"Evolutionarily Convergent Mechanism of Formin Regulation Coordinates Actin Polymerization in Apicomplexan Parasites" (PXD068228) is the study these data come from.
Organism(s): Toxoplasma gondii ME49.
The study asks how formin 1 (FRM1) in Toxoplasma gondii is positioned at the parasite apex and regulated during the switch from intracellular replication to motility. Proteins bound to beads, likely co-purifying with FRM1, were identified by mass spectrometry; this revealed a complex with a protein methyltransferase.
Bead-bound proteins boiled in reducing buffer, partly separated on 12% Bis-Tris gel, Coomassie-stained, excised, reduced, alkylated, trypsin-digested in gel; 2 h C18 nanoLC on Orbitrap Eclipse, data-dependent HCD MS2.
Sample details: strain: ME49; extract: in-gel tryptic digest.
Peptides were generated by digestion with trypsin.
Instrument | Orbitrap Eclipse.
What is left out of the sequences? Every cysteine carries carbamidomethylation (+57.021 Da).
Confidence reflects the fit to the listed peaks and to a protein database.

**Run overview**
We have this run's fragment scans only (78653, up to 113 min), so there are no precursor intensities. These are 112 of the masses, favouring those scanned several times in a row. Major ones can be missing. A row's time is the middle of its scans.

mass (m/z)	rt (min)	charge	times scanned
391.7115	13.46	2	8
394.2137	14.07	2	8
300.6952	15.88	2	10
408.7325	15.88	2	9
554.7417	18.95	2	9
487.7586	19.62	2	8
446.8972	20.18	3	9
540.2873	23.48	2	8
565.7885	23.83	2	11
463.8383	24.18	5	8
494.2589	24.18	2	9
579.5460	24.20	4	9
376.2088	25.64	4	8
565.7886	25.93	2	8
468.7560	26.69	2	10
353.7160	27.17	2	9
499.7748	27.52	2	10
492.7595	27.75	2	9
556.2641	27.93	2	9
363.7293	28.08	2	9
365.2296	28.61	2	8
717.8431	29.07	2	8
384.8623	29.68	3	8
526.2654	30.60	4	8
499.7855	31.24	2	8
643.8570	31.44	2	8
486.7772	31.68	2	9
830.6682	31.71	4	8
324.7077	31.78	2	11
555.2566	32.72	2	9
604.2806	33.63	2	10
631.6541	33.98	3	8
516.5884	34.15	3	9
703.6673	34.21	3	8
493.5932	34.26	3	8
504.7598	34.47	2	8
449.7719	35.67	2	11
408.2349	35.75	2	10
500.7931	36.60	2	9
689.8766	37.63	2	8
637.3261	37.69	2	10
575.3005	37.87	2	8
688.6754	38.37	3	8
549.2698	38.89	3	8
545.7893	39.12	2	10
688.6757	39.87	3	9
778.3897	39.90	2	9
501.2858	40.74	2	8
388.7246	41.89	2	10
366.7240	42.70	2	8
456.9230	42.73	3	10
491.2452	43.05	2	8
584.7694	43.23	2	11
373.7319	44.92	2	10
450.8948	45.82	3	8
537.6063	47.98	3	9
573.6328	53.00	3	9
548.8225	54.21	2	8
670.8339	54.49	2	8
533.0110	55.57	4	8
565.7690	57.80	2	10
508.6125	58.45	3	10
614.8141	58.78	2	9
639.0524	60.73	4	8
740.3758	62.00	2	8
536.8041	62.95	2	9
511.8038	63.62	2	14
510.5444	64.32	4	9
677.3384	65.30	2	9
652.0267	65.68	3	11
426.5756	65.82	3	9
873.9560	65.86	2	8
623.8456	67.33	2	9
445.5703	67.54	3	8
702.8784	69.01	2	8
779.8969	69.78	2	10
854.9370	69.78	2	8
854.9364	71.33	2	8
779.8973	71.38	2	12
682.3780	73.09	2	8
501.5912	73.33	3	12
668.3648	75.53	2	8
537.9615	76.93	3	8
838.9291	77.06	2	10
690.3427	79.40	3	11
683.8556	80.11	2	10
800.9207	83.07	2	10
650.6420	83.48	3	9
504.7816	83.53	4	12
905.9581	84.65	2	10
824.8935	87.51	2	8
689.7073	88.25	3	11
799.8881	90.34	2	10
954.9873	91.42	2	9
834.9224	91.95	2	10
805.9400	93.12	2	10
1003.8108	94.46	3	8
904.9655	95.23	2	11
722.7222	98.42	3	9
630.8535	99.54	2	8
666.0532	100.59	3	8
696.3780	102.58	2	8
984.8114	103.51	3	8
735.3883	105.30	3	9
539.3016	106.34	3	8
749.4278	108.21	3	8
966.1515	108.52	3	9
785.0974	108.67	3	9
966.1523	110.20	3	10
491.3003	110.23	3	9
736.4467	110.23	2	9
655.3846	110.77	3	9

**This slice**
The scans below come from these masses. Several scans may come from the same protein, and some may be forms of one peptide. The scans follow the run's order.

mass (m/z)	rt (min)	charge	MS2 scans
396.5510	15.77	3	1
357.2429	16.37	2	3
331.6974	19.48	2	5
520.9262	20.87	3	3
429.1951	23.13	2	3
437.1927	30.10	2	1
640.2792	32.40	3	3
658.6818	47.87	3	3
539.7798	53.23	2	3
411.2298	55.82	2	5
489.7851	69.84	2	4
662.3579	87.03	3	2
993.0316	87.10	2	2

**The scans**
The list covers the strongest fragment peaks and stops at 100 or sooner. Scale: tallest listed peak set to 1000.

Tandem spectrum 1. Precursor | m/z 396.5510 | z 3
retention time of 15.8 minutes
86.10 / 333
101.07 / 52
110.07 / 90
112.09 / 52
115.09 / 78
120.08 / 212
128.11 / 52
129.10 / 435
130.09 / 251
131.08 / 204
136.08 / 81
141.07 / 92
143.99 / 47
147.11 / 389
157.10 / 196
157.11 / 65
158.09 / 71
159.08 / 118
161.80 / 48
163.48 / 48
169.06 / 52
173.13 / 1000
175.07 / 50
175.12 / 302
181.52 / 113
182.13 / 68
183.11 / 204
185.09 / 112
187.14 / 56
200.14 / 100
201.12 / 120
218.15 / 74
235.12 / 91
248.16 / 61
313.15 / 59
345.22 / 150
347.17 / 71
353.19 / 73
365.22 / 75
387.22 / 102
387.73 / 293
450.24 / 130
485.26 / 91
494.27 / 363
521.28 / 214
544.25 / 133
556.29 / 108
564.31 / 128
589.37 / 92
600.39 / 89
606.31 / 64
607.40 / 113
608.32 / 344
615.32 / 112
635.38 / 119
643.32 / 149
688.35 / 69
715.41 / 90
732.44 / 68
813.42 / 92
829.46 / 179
Interpreted peaks: 173.13 [a2]; 129.10 [y1-H2O]; 147.11 [y1]; 494.27 [y9^2]; 86.10 [immonium L/I]; 130.09 [y1-NH3]; 183.11 [b2-H2O]; 829.46 [y7]; 345.22 [y3]; 201.12 [b2]; 485.26 [y9-H2O^2]; 715.41 [y6]; 600.39 [y5]; 248.16 [y2]; 112.09 [immonium R-NH3]
ID: SLSANDRVPTK
Assignment confidence: 99%

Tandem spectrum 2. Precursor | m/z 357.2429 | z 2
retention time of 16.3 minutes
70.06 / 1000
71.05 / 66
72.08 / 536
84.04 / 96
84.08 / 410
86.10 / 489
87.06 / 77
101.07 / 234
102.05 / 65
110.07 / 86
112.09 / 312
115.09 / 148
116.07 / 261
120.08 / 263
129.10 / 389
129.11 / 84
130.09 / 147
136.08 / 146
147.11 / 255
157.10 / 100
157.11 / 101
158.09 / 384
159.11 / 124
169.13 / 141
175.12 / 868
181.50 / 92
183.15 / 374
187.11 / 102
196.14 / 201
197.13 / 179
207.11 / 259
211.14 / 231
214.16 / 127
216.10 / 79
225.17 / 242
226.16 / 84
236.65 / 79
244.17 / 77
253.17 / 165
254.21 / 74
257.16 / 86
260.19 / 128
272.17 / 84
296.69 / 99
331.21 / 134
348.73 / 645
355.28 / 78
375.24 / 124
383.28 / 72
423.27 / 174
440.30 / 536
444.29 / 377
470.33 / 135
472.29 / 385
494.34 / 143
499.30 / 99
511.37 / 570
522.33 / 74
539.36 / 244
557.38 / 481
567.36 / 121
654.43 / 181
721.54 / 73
Interpreted peaks: none made
ID: not identified

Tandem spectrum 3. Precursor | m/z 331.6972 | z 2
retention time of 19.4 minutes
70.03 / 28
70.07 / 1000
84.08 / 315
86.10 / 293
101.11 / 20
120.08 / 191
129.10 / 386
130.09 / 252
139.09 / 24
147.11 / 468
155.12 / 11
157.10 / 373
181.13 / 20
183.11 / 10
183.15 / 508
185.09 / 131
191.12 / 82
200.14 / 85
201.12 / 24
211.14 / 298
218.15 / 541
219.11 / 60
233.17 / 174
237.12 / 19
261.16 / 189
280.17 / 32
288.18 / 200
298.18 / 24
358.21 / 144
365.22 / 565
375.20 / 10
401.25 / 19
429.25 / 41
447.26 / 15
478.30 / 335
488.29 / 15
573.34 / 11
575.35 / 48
Interpreted peaks: 218.15 [y2]; 147.11 [y1]; 129.10 [y1-H2O]; 84.08 [immonium K-NH3]; 130.09 [y1-NH3]; 358.21 [b4]; 200.14 [y2-H2O]; 429.25 [y5-H2O]; 201.12 [y2-NH3]; 101.11 [a1]; 447.26 [y5]
ID: KSAASAK
Assignment confidence: 70%

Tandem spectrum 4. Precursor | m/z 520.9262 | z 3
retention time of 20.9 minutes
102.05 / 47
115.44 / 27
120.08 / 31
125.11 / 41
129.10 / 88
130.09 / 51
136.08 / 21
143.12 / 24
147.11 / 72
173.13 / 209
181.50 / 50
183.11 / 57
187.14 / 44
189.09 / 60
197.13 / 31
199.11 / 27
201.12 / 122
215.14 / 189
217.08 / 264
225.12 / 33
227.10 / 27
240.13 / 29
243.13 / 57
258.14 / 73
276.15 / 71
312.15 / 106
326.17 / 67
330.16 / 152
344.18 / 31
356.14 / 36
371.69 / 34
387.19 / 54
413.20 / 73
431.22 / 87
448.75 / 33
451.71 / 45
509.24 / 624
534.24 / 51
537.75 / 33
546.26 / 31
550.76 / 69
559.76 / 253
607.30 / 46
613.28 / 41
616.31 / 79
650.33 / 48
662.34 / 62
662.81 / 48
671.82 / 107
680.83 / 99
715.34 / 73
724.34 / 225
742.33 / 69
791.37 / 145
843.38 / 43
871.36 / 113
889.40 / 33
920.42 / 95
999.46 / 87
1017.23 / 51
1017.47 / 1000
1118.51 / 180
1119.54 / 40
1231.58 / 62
Interpreted peaks: 1017.47 [y8]; 509.24 [y8^2]; 217.08 [int(SE)]; 559.76 [y9^2]; 724.34 [y12^2]; 173.13 [a2]; 215.14 [int(LT)]; 1118.51 [y9]; 330.16 [b3]; 791.37 [y6]; 201.12 [b2]; 671.82 [y11-H2O^2]; 312.15 [b3-H2O]; 680.83 [y11^2]; 920.42 [y7]; 129.10 [y1-H2O]; 999.46 [y8-H2O]; 431.22 [int(SELT)]; 616.31 [y10^2]; 258.14 [y2-H2O]; 715.34 [y12-H2O^2]; 147.11 [y1]; 276.15 [y2]; 742.33 [int(PEEKEE)]; 550.76 [y9-H2O^2]; 326.17 [int(ELT-H2O)]; 662.34 [y5]; 1231.58 [y10]; 189.09 [int(SE-CO)]; 243.13 [int(EL)]; 183.11 [b2-H2O]; 387.19 [y3-H2O]; 534.24 [y4]; 130.09 [y1-NH3]; 102.05 [immonium E]; 607.30 [y10-H2O^2]; 451.71 [y7-H2O^2]; 187.14 [int(LT-CO)]; 613.28 [int(PEEKE)]; 356.14 [int(PEE)]; 225.12 [int(EL-H2O)]; 344.18 [int(ELT)]; 197.13 [int(LT-H2O)]; 199.11 [int(TP)]; 227.10 [int(PE)]
ID: LSELTPEEKEEEK
Assignment confidence: 99%

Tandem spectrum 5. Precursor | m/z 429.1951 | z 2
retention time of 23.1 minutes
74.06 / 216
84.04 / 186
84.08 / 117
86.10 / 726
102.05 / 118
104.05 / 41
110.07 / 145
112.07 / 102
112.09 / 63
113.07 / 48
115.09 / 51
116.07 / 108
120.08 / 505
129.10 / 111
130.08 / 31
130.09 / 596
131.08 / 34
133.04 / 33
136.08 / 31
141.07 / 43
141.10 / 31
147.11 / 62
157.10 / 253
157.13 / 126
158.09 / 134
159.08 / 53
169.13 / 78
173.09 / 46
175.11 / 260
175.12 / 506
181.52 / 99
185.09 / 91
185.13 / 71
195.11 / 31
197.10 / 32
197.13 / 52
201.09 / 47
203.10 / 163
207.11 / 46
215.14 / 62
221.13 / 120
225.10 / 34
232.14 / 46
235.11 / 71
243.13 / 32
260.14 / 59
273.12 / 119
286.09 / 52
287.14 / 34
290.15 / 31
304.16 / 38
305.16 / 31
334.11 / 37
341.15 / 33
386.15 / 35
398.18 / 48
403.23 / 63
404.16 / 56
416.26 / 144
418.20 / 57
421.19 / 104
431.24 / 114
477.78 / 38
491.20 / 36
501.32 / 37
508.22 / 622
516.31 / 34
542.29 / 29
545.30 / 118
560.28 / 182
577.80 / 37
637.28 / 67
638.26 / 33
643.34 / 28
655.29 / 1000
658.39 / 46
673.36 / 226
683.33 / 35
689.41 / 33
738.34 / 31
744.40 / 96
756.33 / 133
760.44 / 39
Interpreted peaks: 655.29 [y5]; 508.22 [y4]; 175.12 [y1]; 120.08 [immonium F]; 175.11 [a2]; 74.06 [a1]; 203.10 [b2]; 158.09 [y1-NH3]; 756.33 [y6]; 273.12 [y2-NH3]; 421.19 [y3]; 185.09 [b2-H2O]; 235.11 [int(FS)]; 637.28 [y5-H2O]; 112.09 [immonium R-NH3]; 404.16 [y3-NH3]; 207.11 [int(FS-CO)]; 104.05 [immonium M]; 334.11 [int(SMD)]; 491.20 [y4-NH3]; 638.26 [y5-NH3]; 290.15 [y2]
ID: TTFSMDR
Assignment confidence: 99%

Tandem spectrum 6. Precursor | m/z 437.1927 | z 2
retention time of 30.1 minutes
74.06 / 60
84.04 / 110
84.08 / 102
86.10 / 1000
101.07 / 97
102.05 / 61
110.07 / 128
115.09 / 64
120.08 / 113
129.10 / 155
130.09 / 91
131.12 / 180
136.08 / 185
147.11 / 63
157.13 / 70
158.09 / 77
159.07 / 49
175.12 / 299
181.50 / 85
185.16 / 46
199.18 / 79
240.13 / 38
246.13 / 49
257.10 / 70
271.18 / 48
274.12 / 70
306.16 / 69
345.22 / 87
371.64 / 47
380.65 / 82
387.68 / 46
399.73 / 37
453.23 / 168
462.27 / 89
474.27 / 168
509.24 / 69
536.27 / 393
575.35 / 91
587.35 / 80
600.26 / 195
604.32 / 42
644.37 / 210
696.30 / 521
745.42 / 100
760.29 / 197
Interpreted peaks: 175.12 [y1]; 120.08 [immonium F]; 158.09 [y1-NH3]; 74.06 [a1]
ID: TTFSM(ox)DR
Assignment confidence: 60%
Apparently also in the isolation window: GATGLEGLR (2+, m/z 437.24): 345.22 [y3]; 474.27 [y4]; 587.35 [y5]; 644.37 [y6]; 745.42 [y7]

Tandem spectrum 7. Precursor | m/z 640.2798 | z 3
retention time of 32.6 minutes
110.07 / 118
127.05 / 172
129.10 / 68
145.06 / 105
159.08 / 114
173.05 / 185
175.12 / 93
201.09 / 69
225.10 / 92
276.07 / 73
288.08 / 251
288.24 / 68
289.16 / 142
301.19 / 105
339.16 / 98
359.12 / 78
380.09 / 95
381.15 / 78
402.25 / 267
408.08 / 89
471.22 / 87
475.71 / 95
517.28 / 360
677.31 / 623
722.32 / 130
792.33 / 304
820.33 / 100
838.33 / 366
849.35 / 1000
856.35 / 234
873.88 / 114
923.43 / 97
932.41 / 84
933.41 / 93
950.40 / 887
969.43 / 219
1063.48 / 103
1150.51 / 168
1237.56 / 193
Interpreted peaks: 849.35 [y7]; 950.40 [y8]; 677.31 [y5]; 838.33 [b9-H2O]; 517.28 [y4]; 792.33 [y6]; 402.25 [y3]; 288.08 [b3]; 856.35 [b9]; 969.43 [b10]; 1237.56 [y11]; 173.05 [b2]; 1150.51 [y10]; 289.16 [y2]; 722.32 [y13-H2O^2]; 110.07 [immonium H]; 159.08 [int(TG)]; 873.88 [y16^2]; 145.06 [a2]; 1063.48 [y9]; 339.16 [y5^2]; 475.71 [y8^2]; 175.12 [y1]; 225.10 [int(SH)]; 359.12 [b4]; 276.07 [int(DC)]
ID: GDDAVSHSSITGDCDLNR
Assignment confidence: 99%

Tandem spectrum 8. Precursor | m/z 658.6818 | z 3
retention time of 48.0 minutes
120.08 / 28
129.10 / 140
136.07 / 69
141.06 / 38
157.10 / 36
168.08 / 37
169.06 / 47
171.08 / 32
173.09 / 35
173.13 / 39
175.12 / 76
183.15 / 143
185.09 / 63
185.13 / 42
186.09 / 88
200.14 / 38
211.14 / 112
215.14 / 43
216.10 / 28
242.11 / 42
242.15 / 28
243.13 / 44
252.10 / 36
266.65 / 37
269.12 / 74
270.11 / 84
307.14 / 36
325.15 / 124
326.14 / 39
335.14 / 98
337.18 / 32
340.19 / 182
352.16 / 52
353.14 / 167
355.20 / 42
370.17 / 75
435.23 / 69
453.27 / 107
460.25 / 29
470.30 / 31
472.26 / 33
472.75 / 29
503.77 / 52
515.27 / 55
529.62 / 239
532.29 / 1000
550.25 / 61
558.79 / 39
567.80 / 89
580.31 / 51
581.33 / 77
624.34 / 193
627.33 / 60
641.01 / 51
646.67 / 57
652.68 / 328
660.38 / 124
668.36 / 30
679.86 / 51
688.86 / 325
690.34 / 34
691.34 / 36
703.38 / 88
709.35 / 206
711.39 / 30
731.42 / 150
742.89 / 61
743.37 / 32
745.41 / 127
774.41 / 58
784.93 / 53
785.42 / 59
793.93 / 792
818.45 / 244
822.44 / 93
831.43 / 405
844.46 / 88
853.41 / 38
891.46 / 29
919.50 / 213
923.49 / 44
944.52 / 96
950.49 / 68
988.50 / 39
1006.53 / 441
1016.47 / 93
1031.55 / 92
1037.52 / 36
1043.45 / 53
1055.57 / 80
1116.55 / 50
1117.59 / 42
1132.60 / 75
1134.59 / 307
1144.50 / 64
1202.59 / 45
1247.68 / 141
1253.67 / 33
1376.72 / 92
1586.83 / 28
Interpreted peaks: 532.29 [y4]; 793.93 [y14^2]; 1006.53 [y9]; 652.68 [prec-H2O^3]; 688.86 [y12^2]; 1134.59 [y10]; 818.45 [y7]; 919.50 [y8]; 709.35 [b7-H2O]; 624.34 [y11^2]; 340.19 [int(PLE)]; 731.42 [y6]; 183.15 [int(PL-CO)]; 1247.68 [y11]; 745.41 [y13^2]; 660.38 [y5]; 211.14 [int(PL)]; 453.27 [int(PLEL)]; 822.44 [b8-H2O]; 1376.72 [y12]; 567.80 [y10^2]; 186.09 [b2]; 844.46 [y15^2]; 270.11 [b3-NH3]; 581.33 [int(PLELQ)]; 175.12 [y1]; 370.17 [b4-H2O]; 269.12 [b3-H2O]; 435.23 [y3]; 136.07 [immonium Y]; 950.49 [b9-H2O]; 785.42 [y14-NH3^2]; 515.27 [y4-NH3]; 784.93 [y14-H2O^2]; 503.77 [y9^2]; 580.31 [b6-H2O]; 679.86 [y12-H2O^2]; 169.06 [b2-NH3]; 243.13 [int(LE)]; 923.49 [y17^2]; 215.14 [int(LE-CO)]; 558.79 [y10-H2O^2]; 200.14 [int(AK)]; 168.08 [b2-H2O]; 266.65 [y4^2]; 1037.52 [b10-H2O]; 668.36 [int(PLELQS)]; 460.25 [y8^2]; 891.46 [b17-H2O^2]; 242.15 [int(LQ)]; 216.10 [int(QS)]
ID: QGTTPLELQSTSAKPPYR
Assignment confidence: 99%

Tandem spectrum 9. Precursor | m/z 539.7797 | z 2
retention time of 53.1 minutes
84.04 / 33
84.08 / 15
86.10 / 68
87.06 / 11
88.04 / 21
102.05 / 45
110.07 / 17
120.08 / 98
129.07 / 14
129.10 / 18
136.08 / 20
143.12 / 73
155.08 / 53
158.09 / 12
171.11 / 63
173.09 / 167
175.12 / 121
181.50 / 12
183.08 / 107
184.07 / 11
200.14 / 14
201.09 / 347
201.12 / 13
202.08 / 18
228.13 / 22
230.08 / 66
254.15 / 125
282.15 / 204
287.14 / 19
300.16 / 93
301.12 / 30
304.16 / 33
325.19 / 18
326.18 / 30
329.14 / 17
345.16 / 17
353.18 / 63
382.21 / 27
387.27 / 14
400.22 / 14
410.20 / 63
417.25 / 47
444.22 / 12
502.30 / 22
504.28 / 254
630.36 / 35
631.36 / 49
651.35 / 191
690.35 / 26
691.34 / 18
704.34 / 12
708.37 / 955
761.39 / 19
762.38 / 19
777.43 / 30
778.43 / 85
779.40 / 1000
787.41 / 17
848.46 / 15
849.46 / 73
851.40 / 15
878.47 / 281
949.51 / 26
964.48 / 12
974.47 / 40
Interpreted peaks: 779.40 [y7]; 708.37 [y6]; 201.09 [b2]; 878.47 [y8]; 504.28 [y4]; 282.15 [b3-H2O]; 651.35 [y5]; 173.09 [a2]; 175.12 [y1]; 183.08 [b2-H2O]; 120.08 [immonium F]; 300.16 [b3]; 143.12 [int(AV-CO)]; 86.10 [immonium L/I]; 353.18 [b4-H2O]; 410.20 [b5-H2O]; 171.11 [int(AV)]; 417.25 [y3]; 102.05 [a1]; 84.04 [immonium E-H2O]; 304.16 [y2]; 326.18 [y5^2]; 690.35 [y6-H2O]; 949.51 [y9]; 228.13 [int(VAG)]; 762.38 [y7-NH3]; 761.39 [y7-H2O]; 287.14 [y2-NH3]; 691.34 [y6-NH3]; 129.07 [int(AG)]; 400.22 [y3-NH3]; 158.09 [y1-NH3]
ID: EAVAGFSIER
Assignment confidence: 99%

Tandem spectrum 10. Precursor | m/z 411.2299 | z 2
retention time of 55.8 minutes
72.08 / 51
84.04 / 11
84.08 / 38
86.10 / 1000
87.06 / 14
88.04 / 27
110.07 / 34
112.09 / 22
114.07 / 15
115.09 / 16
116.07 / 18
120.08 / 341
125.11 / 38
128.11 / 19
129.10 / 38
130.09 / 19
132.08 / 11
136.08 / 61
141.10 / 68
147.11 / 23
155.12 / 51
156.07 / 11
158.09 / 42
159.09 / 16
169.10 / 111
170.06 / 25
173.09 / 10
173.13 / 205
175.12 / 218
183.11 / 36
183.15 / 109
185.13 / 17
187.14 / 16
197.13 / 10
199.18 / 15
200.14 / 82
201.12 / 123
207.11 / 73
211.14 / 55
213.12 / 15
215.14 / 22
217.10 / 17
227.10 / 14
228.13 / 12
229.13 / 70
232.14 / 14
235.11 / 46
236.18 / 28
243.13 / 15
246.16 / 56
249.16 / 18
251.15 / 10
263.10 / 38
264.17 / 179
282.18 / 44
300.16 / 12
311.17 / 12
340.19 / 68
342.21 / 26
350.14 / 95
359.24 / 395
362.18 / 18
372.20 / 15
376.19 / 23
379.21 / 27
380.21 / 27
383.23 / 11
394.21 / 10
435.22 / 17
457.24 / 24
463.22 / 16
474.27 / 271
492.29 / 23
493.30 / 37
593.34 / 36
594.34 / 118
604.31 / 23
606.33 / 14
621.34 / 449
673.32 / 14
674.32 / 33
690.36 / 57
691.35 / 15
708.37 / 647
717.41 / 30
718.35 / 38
Interpreted peaks: 86.10 [immonium L/I]; 708.37 [y6]; 621.34 [y5]; 359.24 [y3]; 120.08 [immonium F]; 474.27 [y4]; 175.12 [y1]; 173.13 [a2]; 201.12 [b2]; 350.14 [int(SFD)]; 207.11 [int(SF-CO)]; 229.13 [y2-NH3]; 690.36 [y6-H2O]; 246.16 [y2]; 235.11 [int(SF)]; 158.09 [y1-NH3]; 263.10 [int(FD)]; 183.11 [b2-H2O]; 88.04 [immonium D]; 342.21 [y3-NH3]; 457.24 [y4-NH3]; 604.31 [y5-NH3]; 376.19 [int(FDI)]; 112.09 [immonium R-NH3]; 185.13 [int(IA)]; 435.22 [a4]; 217.10 [int(SF-H2O)]; 463.22 [b4]; 691.35 [y6-NH3]; 300.16 [int(DIA)]; 311.17 [y5^2]
ID: LSFDIAR
Assignment confidence: 99%

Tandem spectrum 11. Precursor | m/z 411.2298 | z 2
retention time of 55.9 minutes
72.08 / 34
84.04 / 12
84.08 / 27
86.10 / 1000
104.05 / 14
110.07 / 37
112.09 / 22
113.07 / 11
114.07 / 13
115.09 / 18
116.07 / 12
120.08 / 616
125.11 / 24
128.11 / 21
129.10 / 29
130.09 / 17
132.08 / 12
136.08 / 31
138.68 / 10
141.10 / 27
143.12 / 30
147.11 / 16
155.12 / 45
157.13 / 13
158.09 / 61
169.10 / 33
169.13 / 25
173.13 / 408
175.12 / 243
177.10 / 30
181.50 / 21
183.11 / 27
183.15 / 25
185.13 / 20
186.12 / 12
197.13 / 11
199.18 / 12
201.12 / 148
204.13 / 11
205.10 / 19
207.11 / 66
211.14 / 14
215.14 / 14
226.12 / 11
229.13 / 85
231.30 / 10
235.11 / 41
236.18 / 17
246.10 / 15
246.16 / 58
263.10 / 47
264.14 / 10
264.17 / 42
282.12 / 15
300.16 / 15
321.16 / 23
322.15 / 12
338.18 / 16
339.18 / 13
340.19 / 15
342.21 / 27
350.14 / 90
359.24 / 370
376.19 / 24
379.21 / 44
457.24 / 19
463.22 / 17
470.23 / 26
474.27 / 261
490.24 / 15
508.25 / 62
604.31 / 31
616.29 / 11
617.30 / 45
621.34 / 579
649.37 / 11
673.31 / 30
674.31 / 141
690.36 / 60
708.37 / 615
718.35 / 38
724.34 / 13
Same precursor as scan 10 and at about the same time. The peaks in common include that scan's b2, b4, y1, y2, y3, y4, y5 and y6.
Interpreted peaks: 86.10 [immonium L/I]; 120.08 [immonium F]; 708.37 [y6]; 621.34 [y5]; 173.13 [a2]; 359.24 [y3]; 474.27 [y4]; 175.12 [y1]; 201.12 [b2]; 350.14 [int(SFD)]; 229.13 [y2-NH3]; 207.11 [int(SF-CO)]; 158.09 [y1-NH3]; 690.36 [y6-H2O]; 246.16 [y2]; 263.10 [int(FD)]; 235.11 [int(SF)]; 604.31 [y5-NH3]; 342.21 [y3-NH3]; 183.11 [b2-H2O]; 376.19 [int(FDI)]; 112.09 [immonium R-NH3]; 185.13 [int(IA)]; 457.24 [y4-NH3]; 463.22 [b4]; 300.16 [int(DIA)]; 157.13 [int(IA-CO)]
ID: LSFDIAR
Assignment confidence: 99%

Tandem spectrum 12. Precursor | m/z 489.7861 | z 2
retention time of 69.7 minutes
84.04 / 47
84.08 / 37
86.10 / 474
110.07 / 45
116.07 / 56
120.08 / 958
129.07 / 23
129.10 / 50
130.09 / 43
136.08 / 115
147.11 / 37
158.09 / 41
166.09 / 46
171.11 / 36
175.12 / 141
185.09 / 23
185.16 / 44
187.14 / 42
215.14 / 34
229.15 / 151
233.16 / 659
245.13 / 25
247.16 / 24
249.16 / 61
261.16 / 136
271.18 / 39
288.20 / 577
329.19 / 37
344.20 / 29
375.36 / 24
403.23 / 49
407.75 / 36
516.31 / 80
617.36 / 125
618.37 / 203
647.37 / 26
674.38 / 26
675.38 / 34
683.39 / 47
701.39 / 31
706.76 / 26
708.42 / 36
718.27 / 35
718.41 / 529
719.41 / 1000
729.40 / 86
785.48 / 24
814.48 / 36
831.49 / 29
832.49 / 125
Interpreted peaks: 120.08 [immonium F]; 233.16 [a2]; 288.20 [y2]; 718.41 [y6]; 86.10 [immonium L/I]; 175.12 [y1]; 261.16 [b2]; 617.36 [y5]; 516.31 [y4]; 403.23 [y3]; 187.14 [int(LT-CO)]; 158.09 [y1-NH3]; 271.18 [y2-NH3]; 215.14 [int(LT)]; 344.20 [b3-H2O]; 831.49 [y7]
ID: FLTTIDLR
Assignment confidence: 99%

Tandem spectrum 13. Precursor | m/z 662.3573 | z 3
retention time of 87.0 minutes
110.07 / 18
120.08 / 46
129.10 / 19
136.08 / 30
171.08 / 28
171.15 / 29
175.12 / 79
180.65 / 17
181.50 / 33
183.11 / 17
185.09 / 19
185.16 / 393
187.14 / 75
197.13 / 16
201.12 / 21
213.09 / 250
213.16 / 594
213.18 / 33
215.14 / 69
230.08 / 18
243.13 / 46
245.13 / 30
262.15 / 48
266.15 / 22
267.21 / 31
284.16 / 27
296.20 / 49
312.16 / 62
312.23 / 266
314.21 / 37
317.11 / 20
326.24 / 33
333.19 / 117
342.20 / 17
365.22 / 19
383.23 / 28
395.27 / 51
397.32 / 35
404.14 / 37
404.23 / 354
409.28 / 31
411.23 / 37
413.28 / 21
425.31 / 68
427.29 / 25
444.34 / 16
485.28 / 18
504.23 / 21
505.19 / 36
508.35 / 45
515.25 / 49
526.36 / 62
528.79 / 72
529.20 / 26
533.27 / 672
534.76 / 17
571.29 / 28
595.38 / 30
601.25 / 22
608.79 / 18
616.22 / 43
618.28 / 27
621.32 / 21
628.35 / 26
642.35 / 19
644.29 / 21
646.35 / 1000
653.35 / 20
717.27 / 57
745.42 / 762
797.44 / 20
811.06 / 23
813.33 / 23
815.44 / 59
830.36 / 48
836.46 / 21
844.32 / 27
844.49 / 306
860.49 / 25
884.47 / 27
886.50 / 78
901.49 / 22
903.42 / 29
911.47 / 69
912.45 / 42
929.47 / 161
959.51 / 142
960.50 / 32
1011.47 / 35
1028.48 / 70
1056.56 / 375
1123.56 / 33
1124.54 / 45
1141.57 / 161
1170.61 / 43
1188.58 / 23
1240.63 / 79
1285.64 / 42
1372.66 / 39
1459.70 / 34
Interpreted peaks: 646.35 [y6]; 745.42 [y7]; 533.27 [y5]; 213.16 [b2]; 185.16 [a2]; 1056.56 [y10]; 404.23 [y4]; 844.49 [y8]; 312.23 [b3]; 213.09 [int(PD)]; 1141.57 [b11]; 959.51 [y9]; 333.19 [y3]; 175.12 [y1]; 1240.63 [b12]; 187.14 [int(LT-CO)]; 528.79 [y10^2]; 215.14 [int(LT)]; 425.31 [b4]; 312.16 [int(PDV)]; 526.36 [b5]; 815.44 [b8]; 296.20 [int(VLT-H2O)]; 515.25 [y5-H2O]; 262.15 [y2]; 243.13 [int(LE)]; 1124.54 [b11-NH3]; 508.35 [b5-H2O]; 1170.61 [y11]; 1285.64 [y12]; 1372.66 [y13]; 411.23 [int(PDVV)]; 314.21 [int(VLT)]; 404.14 [int(SSDN)]; 397.32 [a4]; 1459.70 [y14]; 1123.56 [b11-H2O]; 326.24 [int(LVL)]; 595.38 [b6-H2O]; 245.13 [y2-NH3]; 628.35 [y6-H2O]; 427.29 [int(LVLT)]; 317.11 [int(SDN)]; 653.35 [int(PDVVLE)]; 797.44 [b8-H2O]; 185.09 [int(PD-CO)]; 230.08 [int(DN)]; 342.20 [int(VLE)]; 197.13 [int(LT-H2O)]
ID: VLVLTSSDNPDVVLEAASR
Assignment confidence: 99%

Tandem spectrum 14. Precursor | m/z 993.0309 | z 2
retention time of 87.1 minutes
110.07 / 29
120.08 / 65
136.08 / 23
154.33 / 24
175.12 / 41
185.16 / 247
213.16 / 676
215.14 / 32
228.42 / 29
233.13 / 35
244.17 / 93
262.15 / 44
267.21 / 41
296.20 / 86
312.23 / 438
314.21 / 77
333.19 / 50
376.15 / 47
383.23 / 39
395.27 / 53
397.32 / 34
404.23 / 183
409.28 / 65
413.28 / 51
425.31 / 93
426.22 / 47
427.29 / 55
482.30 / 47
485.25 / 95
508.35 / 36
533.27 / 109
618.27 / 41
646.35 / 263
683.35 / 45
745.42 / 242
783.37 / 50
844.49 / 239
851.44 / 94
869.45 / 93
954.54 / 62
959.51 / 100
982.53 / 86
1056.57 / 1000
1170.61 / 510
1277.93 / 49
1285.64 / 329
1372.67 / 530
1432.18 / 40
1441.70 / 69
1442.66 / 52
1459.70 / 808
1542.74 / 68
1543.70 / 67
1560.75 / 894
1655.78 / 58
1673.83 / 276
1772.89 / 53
The same neutral mass as scan 13, in a different charge state and at about the same time. The peaks in common include scan 13's y7, y8, y9, y10, y11, y12, y13 and y14.
Interpreted peaks: 1056.57 [y10]; 1560.75 [y15]; 1459.70 [y14]; 213.16 [b2]; 1372.67 [y13]; 1170.61 [y11]; 312.23 [b3]; 1285.64 [y12]; 1673.83 [y16]; 646.35 [y6]; 185.16 [a2]; 745.42 [y7]; 844.49 [y8]; 404.23 [y4]; 533.27 [y5]; 959.51 [y9]; 425.31 [b4]; 296.20 [int(VLT-H2O)]; 314.21 [int(VLT)]; 1441.70 [y14-H2O]; 1542.74 [y15-H2O]; 427.29 [int(LVLT)]; 1772.89 [y17]; 333.19 [y3]; 262.15 [y2]; 175.12 [y1]; 508.35 [b5-H2O]; 397.32 [a4]; 215.14 [int(LT)]
ID: VLVLTSSDNPDVVLEAASR
Assignment confidence: 99%

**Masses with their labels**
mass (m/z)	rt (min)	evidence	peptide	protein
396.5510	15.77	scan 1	SLSANDRVPTK	IMC-associated protein 1 (S8F567)
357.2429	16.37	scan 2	not assigned	-
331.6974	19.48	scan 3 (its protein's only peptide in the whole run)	KSAASAK (uncertain)	Serine aminopeptidase S33 domain-containing protein (A0A125YS79), if the peptide is right (rests on one peptide)
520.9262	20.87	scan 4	LSELTPEEKEEEK	IMC-associated protein 1 (S8F567)
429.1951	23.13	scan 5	TTFSMDR	IMC-associated protein 1 (S8F567)
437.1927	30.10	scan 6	TTFSM(ox)DR (uncertain)	IMC-associated protein 1 (S8F567), if the peptide is right
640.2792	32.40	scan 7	GDDAVSHSSITGDCDLNR	IMC-associated protein 1 (S8F567)
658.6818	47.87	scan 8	QGTTPLELQSTSAKPPYR	IMC-associated protein 1 (S8F567)
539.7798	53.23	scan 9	EAVAGFSIER	IMC-associated protein 1 (S8F567)
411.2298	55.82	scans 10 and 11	LSFDIAR	IMC-associated protein 1 (S8F567)
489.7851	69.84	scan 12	FLTTIDLR	IMC-associated protein 1 (S8F567)
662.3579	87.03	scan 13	VLVLTSSDNPDVVLEAASR	IMC-associated protein 1 (S8F567)
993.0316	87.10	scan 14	VLVLTSSDNPDVVLEAASR	IMC-associated protein 1 (S8F567)

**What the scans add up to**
- Scans 1, 4, 5, 7, 8, 9, 10, 11, 12, 13 and 14: 9 peptides of IMC-associated protein 1 (TGME49_283510, S8F567). These scans cover residues 100-117, 159-182, 195-204, 215-229, 253-289 and 304-310 of its 315 residues. Scan 6 may belong here too.